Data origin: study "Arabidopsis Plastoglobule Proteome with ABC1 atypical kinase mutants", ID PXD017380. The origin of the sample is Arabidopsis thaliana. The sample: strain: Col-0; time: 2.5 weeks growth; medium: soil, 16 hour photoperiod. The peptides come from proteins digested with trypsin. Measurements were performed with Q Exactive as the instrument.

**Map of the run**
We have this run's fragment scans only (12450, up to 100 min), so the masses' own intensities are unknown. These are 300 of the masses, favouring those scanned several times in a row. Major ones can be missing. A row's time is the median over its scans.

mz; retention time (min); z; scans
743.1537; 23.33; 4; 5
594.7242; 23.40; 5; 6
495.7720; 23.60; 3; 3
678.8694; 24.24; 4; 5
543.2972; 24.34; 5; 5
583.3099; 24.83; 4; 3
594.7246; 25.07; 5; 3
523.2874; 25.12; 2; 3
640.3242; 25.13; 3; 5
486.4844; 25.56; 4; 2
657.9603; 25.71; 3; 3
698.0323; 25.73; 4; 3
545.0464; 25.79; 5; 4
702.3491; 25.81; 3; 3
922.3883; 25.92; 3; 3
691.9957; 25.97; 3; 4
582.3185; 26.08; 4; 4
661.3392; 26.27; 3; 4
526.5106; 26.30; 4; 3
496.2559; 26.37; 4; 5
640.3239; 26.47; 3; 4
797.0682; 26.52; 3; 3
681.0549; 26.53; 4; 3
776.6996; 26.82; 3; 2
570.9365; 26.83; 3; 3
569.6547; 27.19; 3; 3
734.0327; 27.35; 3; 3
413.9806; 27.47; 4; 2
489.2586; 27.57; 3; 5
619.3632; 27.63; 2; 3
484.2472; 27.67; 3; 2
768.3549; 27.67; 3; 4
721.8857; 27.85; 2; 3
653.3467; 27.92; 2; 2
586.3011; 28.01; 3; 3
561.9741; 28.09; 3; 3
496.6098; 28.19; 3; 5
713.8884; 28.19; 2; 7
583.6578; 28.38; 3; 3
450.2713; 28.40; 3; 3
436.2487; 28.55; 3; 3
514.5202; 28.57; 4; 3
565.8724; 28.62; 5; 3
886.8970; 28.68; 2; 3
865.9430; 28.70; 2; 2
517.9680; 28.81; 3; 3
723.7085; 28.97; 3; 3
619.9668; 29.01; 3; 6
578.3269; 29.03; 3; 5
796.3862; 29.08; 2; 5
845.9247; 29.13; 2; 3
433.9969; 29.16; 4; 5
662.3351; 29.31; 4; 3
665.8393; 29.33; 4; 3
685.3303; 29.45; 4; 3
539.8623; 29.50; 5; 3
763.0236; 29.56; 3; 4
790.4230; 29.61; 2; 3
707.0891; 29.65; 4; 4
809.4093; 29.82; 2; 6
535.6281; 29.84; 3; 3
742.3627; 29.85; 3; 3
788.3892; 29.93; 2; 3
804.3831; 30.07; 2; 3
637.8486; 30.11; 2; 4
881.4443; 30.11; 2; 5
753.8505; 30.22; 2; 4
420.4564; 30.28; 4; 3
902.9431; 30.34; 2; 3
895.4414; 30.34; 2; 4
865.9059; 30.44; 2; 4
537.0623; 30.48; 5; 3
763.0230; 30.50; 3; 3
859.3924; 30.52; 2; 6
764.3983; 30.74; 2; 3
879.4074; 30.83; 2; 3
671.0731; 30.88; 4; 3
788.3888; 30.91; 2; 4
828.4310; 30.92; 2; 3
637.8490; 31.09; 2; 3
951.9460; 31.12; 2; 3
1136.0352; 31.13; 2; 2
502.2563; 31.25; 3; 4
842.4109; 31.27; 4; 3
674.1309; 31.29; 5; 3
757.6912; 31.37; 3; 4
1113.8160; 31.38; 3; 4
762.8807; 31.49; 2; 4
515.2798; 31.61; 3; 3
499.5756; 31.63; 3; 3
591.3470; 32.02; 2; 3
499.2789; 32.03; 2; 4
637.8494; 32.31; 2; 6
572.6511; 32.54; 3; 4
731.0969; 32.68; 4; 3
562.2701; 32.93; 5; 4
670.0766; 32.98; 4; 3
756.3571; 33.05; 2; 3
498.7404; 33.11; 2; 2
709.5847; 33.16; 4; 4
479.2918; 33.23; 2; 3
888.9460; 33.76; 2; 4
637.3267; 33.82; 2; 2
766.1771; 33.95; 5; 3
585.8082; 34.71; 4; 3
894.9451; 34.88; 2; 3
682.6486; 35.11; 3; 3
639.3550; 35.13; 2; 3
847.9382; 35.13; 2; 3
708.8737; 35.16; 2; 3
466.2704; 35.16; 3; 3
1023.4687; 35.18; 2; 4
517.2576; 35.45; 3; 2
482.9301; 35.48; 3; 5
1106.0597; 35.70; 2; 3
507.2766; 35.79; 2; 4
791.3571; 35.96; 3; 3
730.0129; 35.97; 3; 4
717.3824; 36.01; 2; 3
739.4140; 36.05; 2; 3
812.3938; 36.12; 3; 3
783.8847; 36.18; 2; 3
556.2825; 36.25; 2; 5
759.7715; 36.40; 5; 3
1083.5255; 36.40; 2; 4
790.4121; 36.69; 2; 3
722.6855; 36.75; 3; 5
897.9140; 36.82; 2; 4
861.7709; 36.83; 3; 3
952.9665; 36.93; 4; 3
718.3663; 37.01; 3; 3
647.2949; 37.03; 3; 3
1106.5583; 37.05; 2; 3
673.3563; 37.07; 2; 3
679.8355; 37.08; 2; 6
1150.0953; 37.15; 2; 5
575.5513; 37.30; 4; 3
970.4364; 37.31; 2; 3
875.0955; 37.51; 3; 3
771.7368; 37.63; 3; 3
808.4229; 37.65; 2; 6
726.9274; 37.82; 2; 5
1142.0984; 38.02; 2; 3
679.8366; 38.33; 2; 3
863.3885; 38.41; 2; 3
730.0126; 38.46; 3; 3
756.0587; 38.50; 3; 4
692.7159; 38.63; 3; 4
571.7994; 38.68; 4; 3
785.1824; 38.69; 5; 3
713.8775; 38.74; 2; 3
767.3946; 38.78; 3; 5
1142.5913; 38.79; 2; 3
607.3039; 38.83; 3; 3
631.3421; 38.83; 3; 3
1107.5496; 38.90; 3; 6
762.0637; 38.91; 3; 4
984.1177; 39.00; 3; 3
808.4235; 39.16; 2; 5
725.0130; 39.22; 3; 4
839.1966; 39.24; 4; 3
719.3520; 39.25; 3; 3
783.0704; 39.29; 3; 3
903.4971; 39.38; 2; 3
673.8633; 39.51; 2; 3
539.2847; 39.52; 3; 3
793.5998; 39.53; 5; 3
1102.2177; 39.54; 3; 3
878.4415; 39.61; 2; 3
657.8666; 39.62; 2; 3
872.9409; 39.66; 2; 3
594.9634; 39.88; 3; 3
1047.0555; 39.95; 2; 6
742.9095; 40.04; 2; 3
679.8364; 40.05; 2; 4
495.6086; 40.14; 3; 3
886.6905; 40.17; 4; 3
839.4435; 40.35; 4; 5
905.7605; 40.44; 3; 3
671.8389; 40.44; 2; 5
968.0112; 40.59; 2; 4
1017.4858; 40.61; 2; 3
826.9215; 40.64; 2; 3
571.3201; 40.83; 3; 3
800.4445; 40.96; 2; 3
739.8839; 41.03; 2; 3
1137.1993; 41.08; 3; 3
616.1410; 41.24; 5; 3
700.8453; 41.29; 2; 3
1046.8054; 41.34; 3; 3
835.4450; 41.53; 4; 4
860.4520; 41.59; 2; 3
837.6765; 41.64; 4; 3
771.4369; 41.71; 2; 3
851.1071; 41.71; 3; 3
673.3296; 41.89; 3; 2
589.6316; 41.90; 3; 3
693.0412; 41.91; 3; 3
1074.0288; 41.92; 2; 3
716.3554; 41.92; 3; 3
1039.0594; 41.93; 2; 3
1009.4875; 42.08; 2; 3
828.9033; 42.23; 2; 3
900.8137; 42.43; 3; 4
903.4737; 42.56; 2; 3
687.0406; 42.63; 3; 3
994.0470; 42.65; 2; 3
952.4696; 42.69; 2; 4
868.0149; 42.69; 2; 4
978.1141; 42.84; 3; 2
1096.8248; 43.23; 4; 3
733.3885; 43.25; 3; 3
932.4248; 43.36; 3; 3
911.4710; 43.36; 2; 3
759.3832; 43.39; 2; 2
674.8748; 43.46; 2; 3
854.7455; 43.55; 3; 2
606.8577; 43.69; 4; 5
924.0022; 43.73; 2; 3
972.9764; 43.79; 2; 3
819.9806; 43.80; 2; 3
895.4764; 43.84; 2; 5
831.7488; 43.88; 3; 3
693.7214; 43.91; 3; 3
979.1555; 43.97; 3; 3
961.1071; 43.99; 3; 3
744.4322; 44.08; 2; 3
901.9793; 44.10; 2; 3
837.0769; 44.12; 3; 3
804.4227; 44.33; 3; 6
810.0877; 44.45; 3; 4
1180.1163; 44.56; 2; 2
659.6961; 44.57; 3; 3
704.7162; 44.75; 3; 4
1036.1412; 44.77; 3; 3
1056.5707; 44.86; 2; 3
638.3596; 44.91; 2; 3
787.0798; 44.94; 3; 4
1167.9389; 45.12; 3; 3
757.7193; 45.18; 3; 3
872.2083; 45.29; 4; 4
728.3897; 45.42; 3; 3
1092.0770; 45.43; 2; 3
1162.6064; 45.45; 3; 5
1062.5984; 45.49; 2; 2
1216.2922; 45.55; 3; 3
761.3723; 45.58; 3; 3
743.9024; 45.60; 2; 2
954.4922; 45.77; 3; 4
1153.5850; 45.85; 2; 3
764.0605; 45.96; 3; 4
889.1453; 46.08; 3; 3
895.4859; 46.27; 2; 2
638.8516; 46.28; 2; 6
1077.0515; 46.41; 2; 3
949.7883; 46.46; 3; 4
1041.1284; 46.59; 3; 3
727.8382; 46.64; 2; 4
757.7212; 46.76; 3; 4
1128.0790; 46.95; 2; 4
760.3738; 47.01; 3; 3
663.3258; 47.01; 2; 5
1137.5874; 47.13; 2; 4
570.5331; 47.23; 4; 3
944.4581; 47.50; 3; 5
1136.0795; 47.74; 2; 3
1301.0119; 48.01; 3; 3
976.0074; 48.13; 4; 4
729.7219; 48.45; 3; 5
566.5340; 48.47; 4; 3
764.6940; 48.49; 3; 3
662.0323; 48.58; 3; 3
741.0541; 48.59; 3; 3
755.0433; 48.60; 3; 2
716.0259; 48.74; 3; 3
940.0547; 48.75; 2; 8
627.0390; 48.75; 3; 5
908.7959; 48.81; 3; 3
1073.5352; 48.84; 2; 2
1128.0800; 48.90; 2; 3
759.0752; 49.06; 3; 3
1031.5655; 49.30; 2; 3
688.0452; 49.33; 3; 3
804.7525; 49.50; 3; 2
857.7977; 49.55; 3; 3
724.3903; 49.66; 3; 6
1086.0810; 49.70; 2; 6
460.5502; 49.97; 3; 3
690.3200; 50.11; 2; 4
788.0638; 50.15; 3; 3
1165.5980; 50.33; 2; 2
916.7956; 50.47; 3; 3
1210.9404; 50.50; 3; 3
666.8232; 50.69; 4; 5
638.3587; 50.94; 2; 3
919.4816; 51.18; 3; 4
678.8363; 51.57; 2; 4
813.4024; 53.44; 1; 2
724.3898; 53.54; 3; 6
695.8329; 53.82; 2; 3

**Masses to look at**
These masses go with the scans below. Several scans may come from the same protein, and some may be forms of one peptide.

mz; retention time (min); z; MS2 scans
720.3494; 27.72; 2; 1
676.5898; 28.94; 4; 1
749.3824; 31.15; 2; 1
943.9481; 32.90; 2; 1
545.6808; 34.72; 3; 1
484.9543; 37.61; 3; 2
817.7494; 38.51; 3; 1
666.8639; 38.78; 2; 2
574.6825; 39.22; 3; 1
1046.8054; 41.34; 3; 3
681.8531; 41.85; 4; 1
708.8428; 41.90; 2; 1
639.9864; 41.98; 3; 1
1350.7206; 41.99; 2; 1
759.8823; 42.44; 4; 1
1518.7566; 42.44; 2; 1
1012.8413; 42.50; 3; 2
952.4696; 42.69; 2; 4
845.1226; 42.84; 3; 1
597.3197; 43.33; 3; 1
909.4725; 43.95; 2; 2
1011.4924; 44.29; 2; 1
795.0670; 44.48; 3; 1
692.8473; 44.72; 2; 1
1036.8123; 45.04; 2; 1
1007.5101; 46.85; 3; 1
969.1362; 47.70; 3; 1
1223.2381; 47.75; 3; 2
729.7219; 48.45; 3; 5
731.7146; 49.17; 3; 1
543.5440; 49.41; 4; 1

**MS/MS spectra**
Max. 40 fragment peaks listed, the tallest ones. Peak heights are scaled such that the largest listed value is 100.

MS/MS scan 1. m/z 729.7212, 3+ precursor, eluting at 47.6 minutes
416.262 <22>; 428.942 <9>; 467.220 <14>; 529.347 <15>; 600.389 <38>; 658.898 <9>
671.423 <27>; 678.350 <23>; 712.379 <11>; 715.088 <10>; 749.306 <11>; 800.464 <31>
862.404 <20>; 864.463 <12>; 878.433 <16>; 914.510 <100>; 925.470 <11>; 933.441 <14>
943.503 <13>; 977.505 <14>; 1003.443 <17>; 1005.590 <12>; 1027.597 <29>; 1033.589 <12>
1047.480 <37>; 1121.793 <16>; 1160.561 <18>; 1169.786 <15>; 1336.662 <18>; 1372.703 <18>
Peaks accounted for: 416.262 y4; 529.347 y5; 600.389 y6; 671.423 y7; 749.306 b8; 800.464 y8; 862.404 b9; 914.510 y9; 933.441 b10; 1027.597 y10; 1047.480 b11; 1160.561 b12
Interpretation: TP(+15.99)GFSGADLANLLNEAAILAGR
Confidence: likely
Also possible: none found
Protein: ATP-dependent zinc metalloprotease FTSH 2, chloroplastic (FTSH2, O80860) (or a close relative), if the peptide is right

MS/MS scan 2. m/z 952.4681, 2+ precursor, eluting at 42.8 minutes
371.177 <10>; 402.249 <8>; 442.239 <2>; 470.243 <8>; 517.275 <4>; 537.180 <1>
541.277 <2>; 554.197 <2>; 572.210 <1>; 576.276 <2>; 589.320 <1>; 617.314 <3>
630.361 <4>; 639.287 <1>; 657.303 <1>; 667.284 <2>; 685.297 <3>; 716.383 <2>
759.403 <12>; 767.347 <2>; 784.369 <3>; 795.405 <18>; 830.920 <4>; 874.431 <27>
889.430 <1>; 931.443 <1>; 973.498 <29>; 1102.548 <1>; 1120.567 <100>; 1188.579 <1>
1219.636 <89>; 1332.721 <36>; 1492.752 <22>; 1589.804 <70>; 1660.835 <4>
Peaks accounted for: 371.177 internal-PC(+57.02)I; 402.249 y4; 470.243 internal-PC(+57.02)IV; 517.275 y5; 572.210 b5; 617.314 internal-PC(+57.02)IVF; 630.361 y6; 657.303 a6; 667.284 b6-18; 685.297 b6; 716.383 internal-PC(+57.02)IVFV; 759.403 y7; 767.347 b7-17; 784.369 b7; 795.405 y14^2+; 830.920 y15^2+; 874.431 y8; 931.443 b8; 973.498 y9; 1102.548 y10-18; 1120.567 y10; 1219.636 y11; 1332.721 y12; 1492.752 y13; 1589.804 y14; 1660.835 y15
Interpretation: ENAPC(+57.02)IVFVDEIDAVGR
Confidence: near certain
Also possible: none found
Protein: ATP-dependent zinc metalloprotease FTSH 2, chloroplastic (FTSH2, O80860) (or a close relative)

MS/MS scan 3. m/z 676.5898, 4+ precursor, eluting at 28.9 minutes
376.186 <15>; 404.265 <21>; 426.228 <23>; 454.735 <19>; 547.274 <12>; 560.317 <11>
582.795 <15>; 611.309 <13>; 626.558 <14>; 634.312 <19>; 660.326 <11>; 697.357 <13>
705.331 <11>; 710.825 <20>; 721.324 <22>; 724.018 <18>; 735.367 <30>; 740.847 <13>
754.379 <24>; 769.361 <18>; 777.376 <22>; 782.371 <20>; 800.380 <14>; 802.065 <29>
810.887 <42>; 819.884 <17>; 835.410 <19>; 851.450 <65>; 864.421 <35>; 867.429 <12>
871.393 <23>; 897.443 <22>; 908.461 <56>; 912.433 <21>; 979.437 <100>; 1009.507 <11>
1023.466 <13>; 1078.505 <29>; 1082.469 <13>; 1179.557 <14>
Peaks accounted for: 454.735 y8^2+; 547.274 b10^2+; 582.795 b11^2+; 626.558 y23^4+; 724.018 y20^3+; 740.847 b14^2+; 754.379 y6; 777.376 b22^3+; 782.371 b7-18; 800.380 b7; 802.065 y22^3+; 908.461 y8; 1009.507 y9
Interpretation: SLVAYHEVGHAVC(+57.02)GTLTPGH(+57.02)DAVQK
Confidence: long shot
Also possible: none found
Protein: ATP-dependent zinc metalloprotease FTSH 2, chloroplastic (FTSH2, O80860), if the peptide is right

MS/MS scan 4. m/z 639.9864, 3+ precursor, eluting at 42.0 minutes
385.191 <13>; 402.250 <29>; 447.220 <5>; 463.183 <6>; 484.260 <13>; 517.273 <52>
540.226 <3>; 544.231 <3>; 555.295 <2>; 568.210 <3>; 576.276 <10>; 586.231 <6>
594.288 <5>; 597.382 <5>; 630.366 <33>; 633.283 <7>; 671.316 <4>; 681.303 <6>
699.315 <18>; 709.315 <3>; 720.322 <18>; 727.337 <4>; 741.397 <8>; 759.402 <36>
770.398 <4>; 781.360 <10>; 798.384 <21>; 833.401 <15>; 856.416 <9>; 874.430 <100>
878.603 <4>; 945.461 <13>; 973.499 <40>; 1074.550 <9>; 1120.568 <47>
Relative to scan 2, the neutral mass is about 14.02 Da heavier. The peaks in common include that scan's y4, y5, y6, y7, y8, y9 and y10. Moved by the same mass: that scan's b5 to 586.231, b6 to 699.315, b7 to 798.384, b8 to 945.461.
Peaks accounted for: 402.250 y4; 517.273 y5; 586.231 b5; 630.366 y6; 671.316 a6; 681.303 b6-18; 699.315 b6; 741.397 y7-18; 759.402 y7; 781.360 b7-17; 798.384 b7; 856.416 y8-18; 874.430 y8; 945.461 b8; 973.499 y9; 1120.568 y10
Interpretation: E(+14.02)NAPC(+57.02)IVFVDEIDAVGR
Confidence: very likely
Also possible: none found
Protein: ATP-dependent zinc metalloprotease FTSH 2, chloroplastic (FTSH2, O80860) (or a close relative)

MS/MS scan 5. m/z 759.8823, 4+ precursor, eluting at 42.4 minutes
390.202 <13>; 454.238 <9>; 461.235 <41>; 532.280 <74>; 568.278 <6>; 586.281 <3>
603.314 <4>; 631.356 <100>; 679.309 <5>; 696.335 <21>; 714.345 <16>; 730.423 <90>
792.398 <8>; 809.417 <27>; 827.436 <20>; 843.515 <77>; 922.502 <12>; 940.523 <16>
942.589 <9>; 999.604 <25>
Peaks accounted for: 390.202 y3; 454.238 b4-18; 532.280 y5; 568.278 b5-18; 586.281 b5; 631.356 y6; 696.335 b6-18; 714.345 b6; 730.423 y7; 809.417 b7-18; 827.436 b7; 843.515 y8; 922.502 b8-18; 940.523 b8; 942.589 y9; 999.604 y10
Interpretation: EQTLNQLLTEM(+15.99)DGFEGNTGVIVVAATNR
Confidence: very likely
Also possible: none found
Protein: ATP-dependent zinc metalloprotease FTSH 2, chloroplastic (FTSH2, O80860) (or a close relative)

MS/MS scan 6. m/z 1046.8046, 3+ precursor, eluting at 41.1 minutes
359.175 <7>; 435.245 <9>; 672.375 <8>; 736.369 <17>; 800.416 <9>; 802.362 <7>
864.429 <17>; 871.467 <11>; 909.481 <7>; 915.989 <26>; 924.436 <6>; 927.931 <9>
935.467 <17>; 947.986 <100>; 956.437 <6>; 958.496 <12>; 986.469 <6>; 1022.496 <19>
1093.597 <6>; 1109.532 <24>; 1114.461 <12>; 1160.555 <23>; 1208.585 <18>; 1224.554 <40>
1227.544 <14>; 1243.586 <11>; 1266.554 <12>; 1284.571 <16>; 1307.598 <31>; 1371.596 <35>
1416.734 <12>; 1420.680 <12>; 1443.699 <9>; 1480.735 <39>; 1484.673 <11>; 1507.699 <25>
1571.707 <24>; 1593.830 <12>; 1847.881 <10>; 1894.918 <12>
Peaks accounted for: 359.175 b3; 435.245 y3; 672.375 y6-64; 736.369 y6; 864.429 y7; 871.467 y8-64; 935.467 y8; 958.496 y9-64; 1022.496 y9; 1109.532 y10; 1160.555 y11-64; 1224.554 y11
Interpretation: QMVTTFGMSDIGPWSLM(+31.99)DSSAQSDVIM(+15.99)R
Confidence: toss-up
Also possible: none found
Protein: ATP-dependent zinc metalloprotease FTSH 2, chloroplastic (FTSH2, O80860), if the peptide is right

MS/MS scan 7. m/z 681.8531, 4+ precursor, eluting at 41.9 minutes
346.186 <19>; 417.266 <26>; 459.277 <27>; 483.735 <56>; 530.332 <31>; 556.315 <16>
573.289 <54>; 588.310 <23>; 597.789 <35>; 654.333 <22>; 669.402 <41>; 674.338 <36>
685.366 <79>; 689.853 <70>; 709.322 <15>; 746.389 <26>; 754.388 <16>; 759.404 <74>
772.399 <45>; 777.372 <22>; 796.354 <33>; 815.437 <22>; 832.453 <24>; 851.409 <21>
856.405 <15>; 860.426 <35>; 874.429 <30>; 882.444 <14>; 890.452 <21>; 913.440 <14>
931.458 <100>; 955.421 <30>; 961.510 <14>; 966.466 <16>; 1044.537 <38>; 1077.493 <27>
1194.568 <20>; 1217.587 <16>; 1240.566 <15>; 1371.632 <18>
Peaks accounted for: none made
Interpretation: none found

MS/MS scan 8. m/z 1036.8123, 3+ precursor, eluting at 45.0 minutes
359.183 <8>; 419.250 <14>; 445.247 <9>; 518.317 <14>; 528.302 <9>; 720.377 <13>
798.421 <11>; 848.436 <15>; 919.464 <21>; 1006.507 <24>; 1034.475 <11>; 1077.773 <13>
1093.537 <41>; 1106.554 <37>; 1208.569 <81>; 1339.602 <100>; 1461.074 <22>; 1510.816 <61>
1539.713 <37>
Peaks accounted for: 359.183 b3; 419.250 y3; 518.317 y4; 720.377 y6; 848.436 y7; 919.464 y8; 1006.507 y9; 1093.537 y10; 1208.569 y11; 1339.602 y12; 1539.713 y14
Interpretation: QMVTTFGM(+15.99)SDIGPWSLMDSSAQSDVIMR isolated at M+2
Confidence: toss-up
Also possible: QM(+15.99)VTTFGMSDIGPWSLMDSSAQSDVIMR isolated at M+2, long shot; QMVTTFGMSDIGPW(+15.99)SLMDSSAQSDVIMR isolated at M+2, long shot
Positional isomers that this scan does not fully resolve.
Protein: ATP-dependent zinc metalloprotease FTSH 2, chloroplastic (FTSH2, O80860)

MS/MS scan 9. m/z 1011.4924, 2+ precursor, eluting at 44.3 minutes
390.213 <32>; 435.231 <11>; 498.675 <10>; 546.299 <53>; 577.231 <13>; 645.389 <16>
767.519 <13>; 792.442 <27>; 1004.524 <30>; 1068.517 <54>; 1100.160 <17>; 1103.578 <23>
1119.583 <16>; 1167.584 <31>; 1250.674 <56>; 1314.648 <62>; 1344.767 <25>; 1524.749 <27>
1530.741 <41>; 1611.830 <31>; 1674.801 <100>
Peaks accounted for: 390.213 y4; 435.231 b4; 546.299 y6; 792.442 y8; 1004.524 y10-64; 1068.517 y10; 1167.584 y11; 1314.648 y12; 1530.741 y14; 1674.801 y16
Interpretation: FSISGSEFVEM(+15.99)FVGVGASR
Confidence: near certain
Also possible: none found
Protein: ATP-dependent zinc metalloprotease FTSH 2, chloroplastic (FTSH2, O80860) (or a close relative)

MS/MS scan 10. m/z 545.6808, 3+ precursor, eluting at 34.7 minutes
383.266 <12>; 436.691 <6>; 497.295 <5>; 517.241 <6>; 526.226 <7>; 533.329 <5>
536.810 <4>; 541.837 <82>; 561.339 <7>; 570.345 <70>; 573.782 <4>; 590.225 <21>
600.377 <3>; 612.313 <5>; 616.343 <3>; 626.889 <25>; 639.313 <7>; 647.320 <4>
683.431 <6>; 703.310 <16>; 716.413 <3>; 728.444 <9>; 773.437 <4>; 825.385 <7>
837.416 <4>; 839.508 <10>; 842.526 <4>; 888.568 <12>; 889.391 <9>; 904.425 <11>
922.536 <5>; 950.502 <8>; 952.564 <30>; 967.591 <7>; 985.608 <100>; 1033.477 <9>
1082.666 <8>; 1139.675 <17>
Peaks accounted for: 383.266 b4; 533.329 y11-17^2+; 541.837 y11^2+; 561.339 y12-18^2+; 570.345 y12^2+; 626.889 y13^2+; 683.431 y14^2+; 888.568 y9; 967.591 y10-18; 985.608 y10; 1082.666 y11; 1139.675 y12
Interpretation: GVLLIGPPGTGKTLLAK
Confidence: very likely
Also possible: none found
Protein: ATP-dependent zinc metalloprotease FTSH 2, chloroplastic (FTSH2, O80860)

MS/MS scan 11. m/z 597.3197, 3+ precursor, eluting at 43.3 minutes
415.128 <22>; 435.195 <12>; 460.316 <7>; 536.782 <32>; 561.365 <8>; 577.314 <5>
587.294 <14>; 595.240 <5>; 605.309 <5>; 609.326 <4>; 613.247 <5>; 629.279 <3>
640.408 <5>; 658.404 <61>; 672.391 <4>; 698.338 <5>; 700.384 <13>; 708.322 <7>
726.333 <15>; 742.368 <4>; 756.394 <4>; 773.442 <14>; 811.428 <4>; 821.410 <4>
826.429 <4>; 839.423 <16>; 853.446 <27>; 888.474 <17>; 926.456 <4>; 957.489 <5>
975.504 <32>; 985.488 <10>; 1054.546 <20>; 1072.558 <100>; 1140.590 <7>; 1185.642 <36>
Peaks accounted for: 460.316 y4; 536.782 y10^2+; 561.365 y5; 577.314 a5; 587.294 b5-18; 605.309 b5; 613.247 internal-PSDDPT; 640.408 y6-18; 700.384 b6-18; 773.442 y7; 888.474 y8; 957.489 y9-18; 975.504 y9; 1054.546 y10-18; 1072.558 y10; 1185.642 y11
Interpretation: GLTWFIPSDDPTLISK
Confidence: near certain
Also possible: none found
Protein: ATP-dependent zinc metalloprotease FTSH 2, chloroplastic (FTSH2, O80860) (or a close relative)
Further peaks fit a co-eluting peptide: LGVAEVQELPFFDTVK, 3+, precursor 597.99. Ions: 609.326 y5; 756.394 y6; 826.429 b8; 853.446 y7

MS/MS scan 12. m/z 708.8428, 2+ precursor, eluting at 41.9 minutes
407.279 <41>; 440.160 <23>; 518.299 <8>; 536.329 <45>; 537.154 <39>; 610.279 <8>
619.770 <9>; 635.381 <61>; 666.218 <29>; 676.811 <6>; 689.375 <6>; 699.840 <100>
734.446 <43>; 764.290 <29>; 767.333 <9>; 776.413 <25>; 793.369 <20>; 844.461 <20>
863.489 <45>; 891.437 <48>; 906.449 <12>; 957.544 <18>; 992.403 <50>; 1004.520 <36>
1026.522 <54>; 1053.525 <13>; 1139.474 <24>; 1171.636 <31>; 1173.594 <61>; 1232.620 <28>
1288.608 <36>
Peaks accounted for: 518.299 y4-18; 635.381 y5; 666.218 b5-17; 699.840 prec-18^2+; 734.446 y6; 764.290 b6-18; 863.489 y7; 992.403 b8-18; 1026.522 y8; 1139.474 b9-18; 1173.594 y9; 1288.608 y10
Interpretation: QDFM(+31.99)EVVEFLK
Confidence: very likely
Also possible: none found
Protein: ATP-dependent zinc metalloprotease FTSH 2, chloroplastic (FTSH2, O80860) (or a close relative)

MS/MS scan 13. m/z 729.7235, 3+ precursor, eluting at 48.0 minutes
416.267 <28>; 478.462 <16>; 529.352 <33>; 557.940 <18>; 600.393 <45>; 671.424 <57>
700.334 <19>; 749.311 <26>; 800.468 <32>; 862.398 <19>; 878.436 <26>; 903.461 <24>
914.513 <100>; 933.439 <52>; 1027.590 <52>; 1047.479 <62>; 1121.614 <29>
Peaks accounted for: 416.267 y4; 529.352 y5; 600.393 y6; 671.424 y7; 749.311 b8; 800.468 y8; 862.398 b9; 914.513 y9; 933.439 b10; 1027.590 y10; 1047.479 b11
Interpretation: TP(+15.99)GFSGADLANLLNEAAILAGR
Confidence: likely
Also possible: none found
Protein: ATP-dependent zinc metalloprotease FTSH 2, chloroplastic (FTSH2, O80860) (or a close relative), if the peptide is right

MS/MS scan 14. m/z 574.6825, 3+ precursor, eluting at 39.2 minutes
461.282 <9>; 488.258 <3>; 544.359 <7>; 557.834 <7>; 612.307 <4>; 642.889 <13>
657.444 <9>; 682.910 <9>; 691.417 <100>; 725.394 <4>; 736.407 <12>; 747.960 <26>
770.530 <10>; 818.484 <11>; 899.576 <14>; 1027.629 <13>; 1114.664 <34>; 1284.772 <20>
Peaks accounted for: 461.282 y12^3+; 544.359 y4; 557.834 y9^2+; 612.307 internal-PGLSQE; 642.889 y11^2+; 657.444 y5; 691.417 y12^2+; 747.960 y13^2+; 770.530 y6; 899.576 y7; 1027.629 y8; 1114.664 y9; 1284.772 y11
Interpretation: VQLPGLSQELLQKLR
Confidence: near certain
Also possible: none found
Protein: ATP-dependent zinc metalloprotease FTSH 2, chloroplastic (FTSH2, O80860) (or a close relative)

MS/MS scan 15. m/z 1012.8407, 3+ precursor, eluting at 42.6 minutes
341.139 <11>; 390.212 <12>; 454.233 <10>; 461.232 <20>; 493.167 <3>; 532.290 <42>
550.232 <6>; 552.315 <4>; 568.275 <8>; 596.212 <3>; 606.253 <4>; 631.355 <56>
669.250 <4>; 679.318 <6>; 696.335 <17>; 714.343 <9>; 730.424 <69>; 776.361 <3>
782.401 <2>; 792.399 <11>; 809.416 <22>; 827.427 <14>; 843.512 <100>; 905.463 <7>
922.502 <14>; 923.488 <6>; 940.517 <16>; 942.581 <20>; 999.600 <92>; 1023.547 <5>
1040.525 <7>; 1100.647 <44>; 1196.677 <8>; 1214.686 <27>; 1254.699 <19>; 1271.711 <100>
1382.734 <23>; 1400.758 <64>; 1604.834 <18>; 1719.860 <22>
The same neutral mass as scan 5, in a different charge state and at about the same time. Shared peaks include scan 5's b8, y3, y5, y6, y7, y8, y9 and y10.
Peaks accounted for: 390.212 y3; 454.233 b4-18; 532.290 y5; 568.275 b5-18; 631.355 y6; 696.335 b6-18; 714.343 b6; 730.424 y7; 809.416 b7-18; 827.427 b7; 843.512 y8; 922.502 b8-18; 923.488 b8-17; 940.517 b8; 942.581 y9; 999.600 y10; 1023.547 b9-18; 1100.647 y11; 1196.677 y12-18; 1214.686 y12; 1254.699 y13-17; 1271.711 y13; 1382.734 y14-18; 1400.758 y14; 1604.834 y16; 1719.860 y17
Interpretation: EQTLNQLLTEM(+15.99)DGFEGNTGVIVVAATNR
Confidence: near certain
Also possible: none found
Protein: ATP-dependent zinc metalloprotease FTSH 2, chloroplastic (FTSH2, O80860) (or a close relative)

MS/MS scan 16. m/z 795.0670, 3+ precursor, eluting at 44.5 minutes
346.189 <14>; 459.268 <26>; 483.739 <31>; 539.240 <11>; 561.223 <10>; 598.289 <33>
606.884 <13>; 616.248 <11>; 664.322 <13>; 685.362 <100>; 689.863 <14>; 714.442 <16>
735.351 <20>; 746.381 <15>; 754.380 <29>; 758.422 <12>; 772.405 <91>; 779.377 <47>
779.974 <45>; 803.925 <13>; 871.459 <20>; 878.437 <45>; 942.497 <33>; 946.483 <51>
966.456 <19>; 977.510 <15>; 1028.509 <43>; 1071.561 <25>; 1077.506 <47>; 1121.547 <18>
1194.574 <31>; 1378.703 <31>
Peaks accounted for: 346.189 y3; 459.268 y4; 539.240 y10-18^2+; 685.362 y6; 746.381 y14^2+; 754.380 y7-18; 772.405 y7; 871.459 y8; 942.497 y9; 1028.509 y19^2+; 1077.506 y10-18; 1194.574 y11; 1378.703 y13
Interpretation: VDLYENGTIAIVEAVSPELGNR, carrying an aluminium ion in place of three protons (+23.958 Da) at an undetermined site
Confidence: toss-up
Also possible: none found
Protein: ATP-dependent zinc metalloprotease FTSH 2, chloroplastic (FTSH2, O80860) (or a close relative), if the peptide is right

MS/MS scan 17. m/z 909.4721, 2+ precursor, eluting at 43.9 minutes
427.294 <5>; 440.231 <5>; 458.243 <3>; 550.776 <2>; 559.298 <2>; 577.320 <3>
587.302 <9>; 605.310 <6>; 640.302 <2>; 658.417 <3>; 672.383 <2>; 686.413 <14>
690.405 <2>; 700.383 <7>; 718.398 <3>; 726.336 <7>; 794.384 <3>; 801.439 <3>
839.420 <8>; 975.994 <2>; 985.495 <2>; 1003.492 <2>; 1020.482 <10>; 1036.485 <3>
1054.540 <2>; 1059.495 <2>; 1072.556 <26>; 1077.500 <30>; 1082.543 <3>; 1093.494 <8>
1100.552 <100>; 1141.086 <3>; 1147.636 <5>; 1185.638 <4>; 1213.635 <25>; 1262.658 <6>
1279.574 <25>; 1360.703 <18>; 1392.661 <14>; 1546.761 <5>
Peaks accounted for: 440.231 b4-18; 458.243 b4; 550.776 y10^2+; 577.320 a5; 587.302 b5-18; 605.310 b5; 686.413 y6; 690.405 a6; 700.383 b6-18; 718.398 b6; 801.439 y7; 985.495 y9-18; 1003.492 y9; 1082.543 y10-18; 1100.552 y10; 1213.635 y11; 1360.703 y12; 1546.761 y13
Interpretation: GLTWFIPSDDPTLIS(+27.99)K
Confidence: long shot
Also possible: GLTWFIPSDDPT(+27.99)LISK, long shot
Positional isomers that this scan does not fully resolve.
Protein: ATP-dependent zinc metalloprotease FTSH 2, chloroplastic (FTSH2, O80860) (or a close relative), if the peptide is right

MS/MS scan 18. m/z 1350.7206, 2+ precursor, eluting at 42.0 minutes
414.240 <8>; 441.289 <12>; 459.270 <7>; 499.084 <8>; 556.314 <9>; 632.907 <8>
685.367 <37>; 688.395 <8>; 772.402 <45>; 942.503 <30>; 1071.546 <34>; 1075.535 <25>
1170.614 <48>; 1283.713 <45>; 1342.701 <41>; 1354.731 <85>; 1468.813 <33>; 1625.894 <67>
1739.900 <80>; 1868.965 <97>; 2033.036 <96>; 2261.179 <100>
Peaks accounted for: 441.289 b4; 459.270 y4; 556.314 b5; 685.367 y6; 772.402 y7; 942.503 y9; 1071.546 y10; 1075.535 b9; 1170.614 y11; 1283.713 y12; 1354.731 y13; 1625.894 y16; 1739.900 y17; 1868.965 y18
Interpretation: VNKVDLYENGTIAIVEAVSPELGNR
Confidence: near certain
Also possible: none found
Protein: ATP-dependent zinc metalloprotease FTSH 2, chloroplastic (FTSH2, O80860)

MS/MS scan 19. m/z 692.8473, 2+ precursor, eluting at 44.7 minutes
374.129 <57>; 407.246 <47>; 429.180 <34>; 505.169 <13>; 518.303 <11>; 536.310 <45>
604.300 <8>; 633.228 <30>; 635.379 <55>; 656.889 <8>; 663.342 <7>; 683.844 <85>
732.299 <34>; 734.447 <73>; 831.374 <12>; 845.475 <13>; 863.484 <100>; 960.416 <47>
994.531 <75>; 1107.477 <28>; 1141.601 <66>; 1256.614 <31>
Against scan 12, this peptide measures about 31.99 Da lighter. The peaks in common include that scan's y5, y6 and y7. Moved by the same mass: that scan's y8 to 994.531, y9 to 1141.601.
Peaks accounted for: 518.303 y4-18; 536.310 y4; 635.379 y5; 683.844 prec-18^2+; 732.299 b6-18; 734.447 y6; 831.374 b7-18; 845.475 y7-18; 863.484 y7; 960.416 b8-18; 994.531 y8; 1107.477 b9-18; 1141.601 y9
Interpretation: QDFMEVVEFLK
Confidence: near certain
Also possible: none found
Protein: ATP-dependent zinc metalloprotease FTSH 2, chloroplastic (FTSH2, O80860) (or a close relative)

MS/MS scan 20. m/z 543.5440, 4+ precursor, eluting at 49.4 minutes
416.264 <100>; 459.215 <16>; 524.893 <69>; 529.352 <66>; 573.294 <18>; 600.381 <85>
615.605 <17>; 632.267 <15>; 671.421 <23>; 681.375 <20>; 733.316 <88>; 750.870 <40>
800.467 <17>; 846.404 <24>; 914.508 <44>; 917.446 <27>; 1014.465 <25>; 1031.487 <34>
Peaks accounted for: 416.264 y4; 529.352 y5; 600.381 y6; 671.421 y7; 733.316 b8; 800.467 y8; 846.404 b9; 914.508 y9; 917.446 b10; 1014.465 b11-17; 1031.487 b11
Interpretation: TPGFSGADLANLLNEAAILAGR
Confidence: very likely
Also possible: none found
Protein: ATP-dependent zinc metalloprotease FTSH 2, chloroplastic (FTSH2, O80860) (or a close relative)

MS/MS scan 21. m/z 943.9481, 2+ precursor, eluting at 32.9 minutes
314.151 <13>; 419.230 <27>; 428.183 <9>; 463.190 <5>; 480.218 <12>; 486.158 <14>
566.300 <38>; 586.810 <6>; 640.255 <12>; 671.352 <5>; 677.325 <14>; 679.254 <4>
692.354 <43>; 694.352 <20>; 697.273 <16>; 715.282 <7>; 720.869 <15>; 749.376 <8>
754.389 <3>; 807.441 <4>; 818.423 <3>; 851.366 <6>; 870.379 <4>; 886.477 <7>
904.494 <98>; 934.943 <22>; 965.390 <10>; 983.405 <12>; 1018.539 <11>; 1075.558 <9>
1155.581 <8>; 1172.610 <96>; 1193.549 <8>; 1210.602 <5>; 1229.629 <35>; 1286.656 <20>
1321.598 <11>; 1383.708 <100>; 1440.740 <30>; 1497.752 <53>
Peaks accounted for: 419.230 y4; 566.300 y5; 586.810 y11^2+; 640.255 b9-18; 671.352 internal-PLQFGQ; 677.325 y6-17; 692.354 y14^2+; 694.352 y6; 697.273 b10-18; 715.282 b10; 720.869 y15^2+; 749.376 y16^2+; 807.441 y7; 886.477 y8-18; 904.494 y8; 934.943 prec-18^2+; 965.390 b13-18; 983.405 b13; 1018.539 y9; 1075.558 y10; 1155.581 y11-17; 1172.610 y11; 1193.549 b15; 1229.629 y12; 1286.656 y13; 1321.598 b16; 1383.708 y14; 1440.740 y15; 1497.752 y16
Interpretation: SGGGMGGPGGPGNPLQFGQSK
Confidence: near certain
Also possible: none found
Protein: ATP-dependent zinc metalloprotease FTSH 2, chloroplastic (FTSH2, O80860)

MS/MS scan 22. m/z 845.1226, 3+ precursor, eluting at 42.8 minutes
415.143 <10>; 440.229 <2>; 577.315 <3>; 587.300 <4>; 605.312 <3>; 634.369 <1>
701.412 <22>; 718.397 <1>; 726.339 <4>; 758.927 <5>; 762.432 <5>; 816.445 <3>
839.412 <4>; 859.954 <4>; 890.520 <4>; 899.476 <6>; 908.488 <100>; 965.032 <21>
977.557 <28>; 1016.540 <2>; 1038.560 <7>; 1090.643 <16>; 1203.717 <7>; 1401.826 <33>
Against scan 11, the neutral mass is about 743.41 Da heavier. Shared peaks include that scan's b5. Moved by the same mass, divided by the ion's charge: that scan's y4 to 1203.717 (y10 here), y10^2+ to 908.488 (y16^2+ here).
Peaks accounted for: 440.229 b4-18; 577.315 a5; 587.300 b5-18; 605.312 b5; 634.369 y5; 701.412 y12^2+; 718.397 b6; 758.927 y13^2+; 762.432 y6; 816.445 y14^2+; 859.954 y15^2+; 890.520 y7; 899.476 y16-18^2+; 908.488 y16^2+; 965.032 y17^2+; 977.557 y8; 1038.560 y18^2+; 1090.643 y9; 1203.717 y10; 1401.826 y12
Interpretation: GLTWFIPSDDPTLISKQQLFAR
Confidence: near certain
Also possible: none found
Protein: ATP-dependent zinc metalloprotease FTSH 2, chloroplastic (FTSH2, O80860) (or a close relative)

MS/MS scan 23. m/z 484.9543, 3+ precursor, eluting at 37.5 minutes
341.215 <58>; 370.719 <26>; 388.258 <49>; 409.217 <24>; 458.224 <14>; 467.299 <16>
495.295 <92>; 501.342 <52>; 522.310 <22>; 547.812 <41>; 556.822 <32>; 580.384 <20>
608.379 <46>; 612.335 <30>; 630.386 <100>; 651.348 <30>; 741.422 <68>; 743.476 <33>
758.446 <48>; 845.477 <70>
Against scan 14, the neutral mass is about 269.18 Da lighter. Moved by the same mass: that scan's y5 to 388.258 (y3 here), y6 to 501.342 (y4 here), y7 to 630.386 (y5 here), y8 to 758.446 (y6 here), y9 to 845.477 (y7 here).
Peaks accounted for: 370.719 y6-18^2+; 388.258 y3; 458.224 internal-LSQE; 467.299 a5; 495.295 b5; 501.342 y4; 547.812 y10-18^2+; 556.822 y10^2+; 580.384 a6; 608.379 b6; 630.386 y5; 741.422 y6-17; 758.446 y6; 845.477 y7
Interpretation: VQLPGLSQELLQK
Confidence: near certain
Also possible: none found
Protein: ATP-dependent zinc metalloprotease FTSH 2, chloroplastic (FTSH2, O80860) (or a close relative)

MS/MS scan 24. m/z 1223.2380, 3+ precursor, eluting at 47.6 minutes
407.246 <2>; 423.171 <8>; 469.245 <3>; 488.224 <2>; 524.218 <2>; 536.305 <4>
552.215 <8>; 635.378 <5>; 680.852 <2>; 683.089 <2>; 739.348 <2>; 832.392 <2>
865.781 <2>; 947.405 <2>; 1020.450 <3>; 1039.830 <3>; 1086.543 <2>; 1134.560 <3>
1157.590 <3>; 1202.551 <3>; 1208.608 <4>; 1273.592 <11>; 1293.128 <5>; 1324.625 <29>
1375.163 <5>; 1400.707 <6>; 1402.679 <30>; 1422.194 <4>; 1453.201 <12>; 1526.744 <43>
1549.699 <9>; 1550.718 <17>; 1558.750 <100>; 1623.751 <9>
Peaks accounted for: 423.171 b3; 469.245 internal-PNTGV; 524.218 a4; 536.305 y4; 552.215 b4; 635.378 y5; 1020.450 b9; 1157.590 y9; 1324.625 y23^2+; 1402.679 y25^2+; 1453.201 y26^2+; 1526.744 y28-64^2+; 1558.750 y28^2+
Interpretation: FQM(+15.99)EPNTGVTFDDVAGVDEAKQDFM(+15.99)EVVEFLK
Confidence: very likely
Also possible: none found
Protein: ATP-dependent zinc metalloprotease FTSH 2, chloroplastic (FTSH2, O80860) (or a close relative)

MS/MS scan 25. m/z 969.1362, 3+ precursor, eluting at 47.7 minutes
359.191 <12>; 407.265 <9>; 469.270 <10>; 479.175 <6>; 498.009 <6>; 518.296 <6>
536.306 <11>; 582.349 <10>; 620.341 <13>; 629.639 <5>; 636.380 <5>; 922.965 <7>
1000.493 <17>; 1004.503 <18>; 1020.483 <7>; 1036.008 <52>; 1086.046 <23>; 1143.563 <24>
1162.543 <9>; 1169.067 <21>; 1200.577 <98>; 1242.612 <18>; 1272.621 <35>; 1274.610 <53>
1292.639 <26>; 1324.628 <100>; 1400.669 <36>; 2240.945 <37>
Peaks accounted for: 359.191 b4; 407.265 y3; 479.175 internal-TFDD; 518.296 y4-18; 536.306 y4; 1000.493 y17^2+; 1036.008 y18^2+; 1200.577 y21^2+; 1272.621 y10; 1324.628 y23^2+; 1400.669 y11
Interpretation: TGVTFDDVAGVDEAKQDFM(+15.99)EVVEFLK
Confidence: very likely
Also possible: none found
Protein: ATP-dependent zinc metalloprotease FTSH 2, chloroplastic (FTSH2, O80860) (or a close relative)

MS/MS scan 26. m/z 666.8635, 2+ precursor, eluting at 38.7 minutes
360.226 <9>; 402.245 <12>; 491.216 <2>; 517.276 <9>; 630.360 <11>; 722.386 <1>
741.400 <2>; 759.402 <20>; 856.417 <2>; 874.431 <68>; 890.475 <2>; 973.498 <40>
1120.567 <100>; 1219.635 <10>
Compared with scan 2, the neutral mass is about 571.21 Da lighter. Shared peaks include that scan's y4, y5, y6, y7, y8, y9, y10 and y11. Moved by the same mass: scan 2's b8 to 360.226 (b3 here).
Peaks accounted for: 360.226 b3; 402.245 y4; 491.216 internal-FVDE; 517.276 y5; 630.360 y6; 759.402 y7; 856.417 y8-18; 874.431 y8; 973.498 y9; 1120.567 y10; 1219.635 y11
Interpretation: IVFVDEIDAVGR
Confidence: near certain
Also possible: none found
Protein: ATP-dependent zinc metalloprotease FTSH 2, chloroplastic (FTSH2, O80860) (or a close relative)

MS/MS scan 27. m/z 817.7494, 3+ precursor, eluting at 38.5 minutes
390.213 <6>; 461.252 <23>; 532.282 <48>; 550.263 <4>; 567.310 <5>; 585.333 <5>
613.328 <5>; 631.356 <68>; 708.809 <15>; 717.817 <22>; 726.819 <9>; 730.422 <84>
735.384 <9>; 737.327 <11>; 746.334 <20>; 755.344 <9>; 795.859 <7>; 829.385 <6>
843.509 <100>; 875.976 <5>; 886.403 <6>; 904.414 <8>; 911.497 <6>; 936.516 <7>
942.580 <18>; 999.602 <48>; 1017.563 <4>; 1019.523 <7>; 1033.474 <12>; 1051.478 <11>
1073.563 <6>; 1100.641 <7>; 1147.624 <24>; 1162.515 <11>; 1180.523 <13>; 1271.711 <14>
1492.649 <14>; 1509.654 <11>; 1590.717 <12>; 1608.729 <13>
Relative to scan 5, the neutral mass is about 585.27 Da lighter. Shared peaks include scan 5's y3, y5, y6, y7, y8, y9 and y10.
Peaks accounted for: 390.213 y3; 461.252 y4; 532.282 y5; 567.310 b5-18; 585.333 b5; 631.356 y6; 730.422 y7; 829.385 b7-18; 843.509 y8; 886.403 b8-18; 904.414 b8; 942.580 y9; 999.602 y10; 1033.474 b9-18; 1051.478 b9; 1100.641 y11; 1162.515 b10-18; 1180.523 b10; 1271.711 y13; 1492.649 b14-17; 1509.654 b14; 1590.717 b15-18; 1608.729 b15
Interpretation: QLLTEM(+15.99)DGFEGNTGVIVVAATNR
Confidence: near certain
Also possible: none found
Protein: ATP-dependent zinc metalloprotease FTSH 2, chloroplastic (FTSH2, O80860) (or a close relative)

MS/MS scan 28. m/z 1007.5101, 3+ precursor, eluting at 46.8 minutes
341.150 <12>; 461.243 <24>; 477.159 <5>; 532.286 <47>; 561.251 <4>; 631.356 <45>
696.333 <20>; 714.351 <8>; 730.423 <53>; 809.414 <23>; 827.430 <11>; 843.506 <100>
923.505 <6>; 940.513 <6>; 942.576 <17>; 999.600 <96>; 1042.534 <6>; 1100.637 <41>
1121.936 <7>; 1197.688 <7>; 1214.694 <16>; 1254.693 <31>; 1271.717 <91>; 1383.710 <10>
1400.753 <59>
Compared with scan 5, the neutral mass is about 15.99 Da lighter. Shared peaks include scan 5's b7, b8, y5, y6, y7, y8, y9 and y10.
Peaks accounted for: 341.150 b3-18; 461.243 y4; 532.286 y5; 631.356 y6; 696.333 b6-18; 714.351 b6; 730.423 y7; 809.414 b7-18; 827.430 b7; 843.506 y8; 940.513 b8; 942.576 y9; 999.600 y10; 1100.637 y11; 1214.694 y12; 1254.693 y13-17; 1271.717 y13; 1383.710 y14-17; 1400.753 y14
Interpretation: EQTLNQLLTEMDGFEGNTGVIVVAATNR
Confidence: near certain
Also possible: none found
Protein: ATP-dependent zinc metalloprotease FTSH 2, chloroplastic (FTSH2, O80860) (or a close relative)

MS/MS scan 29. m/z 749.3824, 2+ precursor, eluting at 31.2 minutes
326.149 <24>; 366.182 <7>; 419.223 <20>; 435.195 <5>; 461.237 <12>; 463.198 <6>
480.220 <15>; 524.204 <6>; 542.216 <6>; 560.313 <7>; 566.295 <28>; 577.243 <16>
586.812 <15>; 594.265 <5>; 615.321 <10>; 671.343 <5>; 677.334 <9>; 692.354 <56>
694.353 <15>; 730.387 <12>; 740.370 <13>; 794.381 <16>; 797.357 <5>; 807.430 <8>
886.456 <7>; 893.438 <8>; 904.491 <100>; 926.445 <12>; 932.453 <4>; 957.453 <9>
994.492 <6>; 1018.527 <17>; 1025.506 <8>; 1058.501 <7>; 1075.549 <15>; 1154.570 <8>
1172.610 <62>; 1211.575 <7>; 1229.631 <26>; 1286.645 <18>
Compared with scan 21, this peptide measures about 389.13 Da lighter. Recurring here: scan 21's y8, y9, y10, y11, y11^2+, y12, y13 and y14^2+. Moved by the same mass: scan 21's b10 to 326.149 (b5 here), b13 to 594.265 (b8 here), b16 to 932.453 (b11 here).
Peaks accounted for: 326.149 b5; 419.223 y4; 480.220 b7; 566.295 y5; 577.243 b8-17; 586.812 y11^2+; 594.265 b8; 615.321 y12^2+; 677.334 y6-17; 692.354 y14^2+; 694.353 y6; 740.370 prec-18^2+; 807.430 y7; 904.491 y8; 932.453 b11; 1018.527 y9; 1075.549 y10; 1172.610 y11; 1229.631 y12; 1286.645 y13
Interpretation: GGPGGPGNPLQFGQSK
Confidence: near certain
Also possible: none found
Protein: ATP-dependent zinc metalloprotease FTSH 2, chloroplastic (FTSH2, O80860)

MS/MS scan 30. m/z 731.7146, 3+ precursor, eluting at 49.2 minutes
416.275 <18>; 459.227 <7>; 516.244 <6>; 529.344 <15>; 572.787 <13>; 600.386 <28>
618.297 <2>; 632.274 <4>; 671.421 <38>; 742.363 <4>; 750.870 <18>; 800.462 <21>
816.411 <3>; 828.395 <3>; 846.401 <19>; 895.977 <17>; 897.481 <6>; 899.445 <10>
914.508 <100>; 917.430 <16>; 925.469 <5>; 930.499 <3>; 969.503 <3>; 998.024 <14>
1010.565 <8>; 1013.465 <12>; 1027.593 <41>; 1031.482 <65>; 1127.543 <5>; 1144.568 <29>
Peaks accounted for: none made
Interpretation: none found

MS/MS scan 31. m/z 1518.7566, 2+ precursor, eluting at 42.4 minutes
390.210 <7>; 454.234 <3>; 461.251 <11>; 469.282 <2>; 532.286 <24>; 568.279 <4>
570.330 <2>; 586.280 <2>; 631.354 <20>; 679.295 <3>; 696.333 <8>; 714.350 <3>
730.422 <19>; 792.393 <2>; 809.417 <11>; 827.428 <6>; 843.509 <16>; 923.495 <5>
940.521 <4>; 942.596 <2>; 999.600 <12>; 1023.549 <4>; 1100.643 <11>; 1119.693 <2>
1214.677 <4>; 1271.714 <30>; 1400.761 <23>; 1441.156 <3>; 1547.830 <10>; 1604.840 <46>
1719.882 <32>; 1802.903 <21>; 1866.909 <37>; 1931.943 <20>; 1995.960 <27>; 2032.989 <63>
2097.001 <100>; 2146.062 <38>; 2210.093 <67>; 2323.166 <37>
Same neutral mass as scan 5, at another charge and at about the same time. Shared peaks include that scan's b7, b8, y3, y5, y6, y7, y8 and y10.
Peaks accounted for: 390.210 y3; 454.234 b4-18; 461.251 y4; 469.282 internal-LNQL; 532.286 y5; 568.279 b5-18; 586.280 b5; 631.354 y6; 696.333 b6-18; 714.350 b6; 730.422 y7; 809.417 b7-18; 827.428 b7; 843.509 y8; 923.495 b8-17; 940.521 b8; 999.600 y10; 1023.549 b9-18; 1100.643 y11; 1214.677 y12; 1271.714 y13; 1400.761 y14; 1547.830 y15; 1604.840 y16; 1719.882 y17; 1802.903 y18-64; 1866.909 y18; 1931.943 y19-64; 1995.960 y19; 2097.001 y20; 2210.093 y21; 2323.166 y22
Interpretation: EQTLNQLLTEM(+15.99)DGFEGNTGVIVVAATNR
Confidence: near certain
Also possible: none found
Protein: ATP-dependent zinc metalloprotease FTSH 2, chloroplastic (FTSH2, O80860) (or a close relative)

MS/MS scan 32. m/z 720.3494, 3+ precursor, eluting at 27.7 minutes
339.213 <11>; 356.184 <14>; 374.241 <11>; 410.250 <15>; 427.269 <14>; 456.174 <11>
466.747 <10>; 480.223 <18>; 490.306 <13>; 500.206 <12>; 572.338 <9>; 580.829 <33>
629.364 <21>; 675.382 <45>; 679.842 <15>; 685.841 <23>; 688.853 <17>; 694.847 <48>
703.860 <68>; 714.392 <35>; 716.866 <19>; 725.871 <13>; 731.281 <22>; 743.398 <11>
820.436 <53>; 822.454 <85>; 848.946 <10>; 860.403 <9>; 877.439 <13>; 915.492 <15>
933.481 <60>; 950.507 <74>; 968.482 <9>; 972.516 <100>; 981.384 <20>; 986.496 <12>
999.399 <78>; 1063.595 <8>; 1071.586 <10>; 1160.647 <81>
Peaks accounted for: 480.223 internal-PGGPGN; 580.829 y10^2+; 675.382 y6; 731.281 b10; 743.398 y14^2+; 820.436 y16^2+; 822.454 y7; 848.946 y17^2+; 933.481 y8-17; 950.507 y8; 981.384 b13-18; 999.399 b13; 1063.595 y9; 1160.647 y10
Interpretation: SGGGM(+15.99)GGPGGPGNPLQFGQSK(+57.02)AK
Confidence: likely
Also possible: SGGGM(+15.99)GGPGGPGNPLQFGQSKAK(+57.02), long shot
Positional isomers that this scan does not fully resolve.
Protein: ATP-dependent zinc metalloprotease FTSH 2, chloroplastic (FTSH2, O80860), if the peptide is right

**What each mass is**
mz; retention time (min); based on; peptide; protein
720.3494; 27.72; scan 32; SGGGM(+15.99)GGPGGPGNPLQFGQSK(+57.02)AK (uncertain); FTSH2, if the peptide is right
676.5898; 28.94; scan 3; SLVAYHEVGHAVC(+57.02)GTLTPGH(+57.02)DAVQK (only a guess); FTSH2, if the peptide is right
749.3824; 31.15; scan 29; GGPGGPGNPLQFGQSK; FTSH2
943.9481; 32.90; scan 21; SGGGMGGPGGPGNPLQFGQSK; FTSH2
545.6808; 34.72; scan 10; GVLLIGPPGTGKTLLAK; FTSH2
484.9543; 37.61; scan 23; VQLPGLSQELLQK; FTSH2 (or a close relative)
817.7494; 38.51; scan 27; QLLTEM(+15.99)DGFEGNTGVIVVAATNR; FTSH2 (or a close relative)
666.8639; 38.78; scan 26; IVFVDEIDAVGR; FTSH2 (or a close relative)
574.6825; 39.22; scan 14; VQLPGLSQELLQKLR; FTSH2 (or a close relative)
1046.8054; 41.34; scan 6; QMVTTFGMSDIGPWSLM(+31.99)DSSAQSDVIM(+15.99)R (only a guess); FTSH2, if the peptide is right
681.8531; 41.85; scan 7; not assigned; -
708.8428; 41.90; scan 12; QDFM(+31.99)EVVEFLK; FTSH2 (or a close relative)
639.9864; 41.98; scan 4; E(+14.02)NAPC(+57.02)IVFVDEIDAVGR; FTSH2 (or a close relative)
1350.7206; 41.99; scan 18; VNKVDLYENGTIAIVEAVSPELGNR; FTSH2
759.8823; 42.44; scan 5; EQTLNQLLTEM(+15.99)DGFEGNTGVIVVAATNR; FTSH2 (or a close relative)
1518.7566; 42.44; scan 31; EQTLNQLLTEM(+15.99)DGFEGNTGVIVVAATNR; FTSH2 (or a close relative)
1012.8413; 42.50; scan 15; EQTLNQLLTEM(+15.99)DGFEGNTGVIVVAATNR; FTSH2 (or a close relative)
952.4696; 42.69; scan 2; ENAPC(+57.02)IVFVDEIDAVGR; FTSH2 (or a close relative)
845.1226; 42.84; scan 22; GLTWFIPSDDPTLISKQQLFAR; FTSH2 (or a close relative)
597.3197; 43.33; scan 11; GLTWFIPSDDPTLISK; FTSH2 (or a close relative)
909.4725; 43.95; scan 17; GLTWFIPSDDPTLIS(+27.99)K (only a guess); FTSH2 (or a close relative), if the peptide is right
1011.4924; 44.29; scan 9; FSISGSEFVEM(+15.99)FVGVGASR; FTSH2 (or a close relative)
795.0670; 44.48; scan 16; VDLYENGTIAIVEAVSPELGNR plus an aluminium ion in place of three protons (+23.958 Da), site not determined (only a guess); FTSH2 (or a close relative), if the peptide is right
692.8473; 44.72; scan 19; QDFMEVVEFLK; FTSH2 (or a close relative)
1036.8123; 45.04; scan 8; QMVTTFGM(+15.99)SDIGPWSLMDSSAQSDVIMR isolated at M+2 (site uncertain); FTSH2
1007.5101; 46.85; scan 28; EQTLNQLLTEMDGFEGNTGVIVVAATNR; FTSH2 (or a close relative)
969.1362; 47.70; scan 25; TGVTFDDVAGVDEAKQDFM(+15.99)EVVEFLK; FTSH2 (or a close relative)
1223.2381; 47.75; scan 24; FQM(+15.99)EPNTGVTFDDVAGVDEAKQDFM(+15.99)EVVEFLK; FTSH2 (or a close relative)
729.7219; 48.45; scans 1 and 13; TP(+15.99)GFSGADLANLLNEAAILAGR (uncertain); FTSH2 (or a close relative), if the peptide is right
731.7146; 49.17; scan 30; not assigned; -
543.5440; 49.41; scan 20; TPGFSGADLANLLNEAAILAGR; FTSH2 (or a close relative)

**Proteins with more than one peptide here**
- Scans 2, 4, 5, 8, 9, 10, 11, 12, 14, 15, 18, 19, 20, 21, 22, 23, 24, 25, 26, 27, 28, 29 and 31: 18 peptides of ATP-dependent zinc metalloprotease FTSH 2, chloroplastic (FTSH2, O80860). These scans cover residues 106-130, 136-150, 193-213, 216-247, 262-278, 289-307, 317-333, 347-374, 428-449, 518-539 and 576-603 of its 695 residues. 13 of the peptides could also come from a close relative. Scans 1, 3, 6, 13, 16, 17 and 32 may belong here too.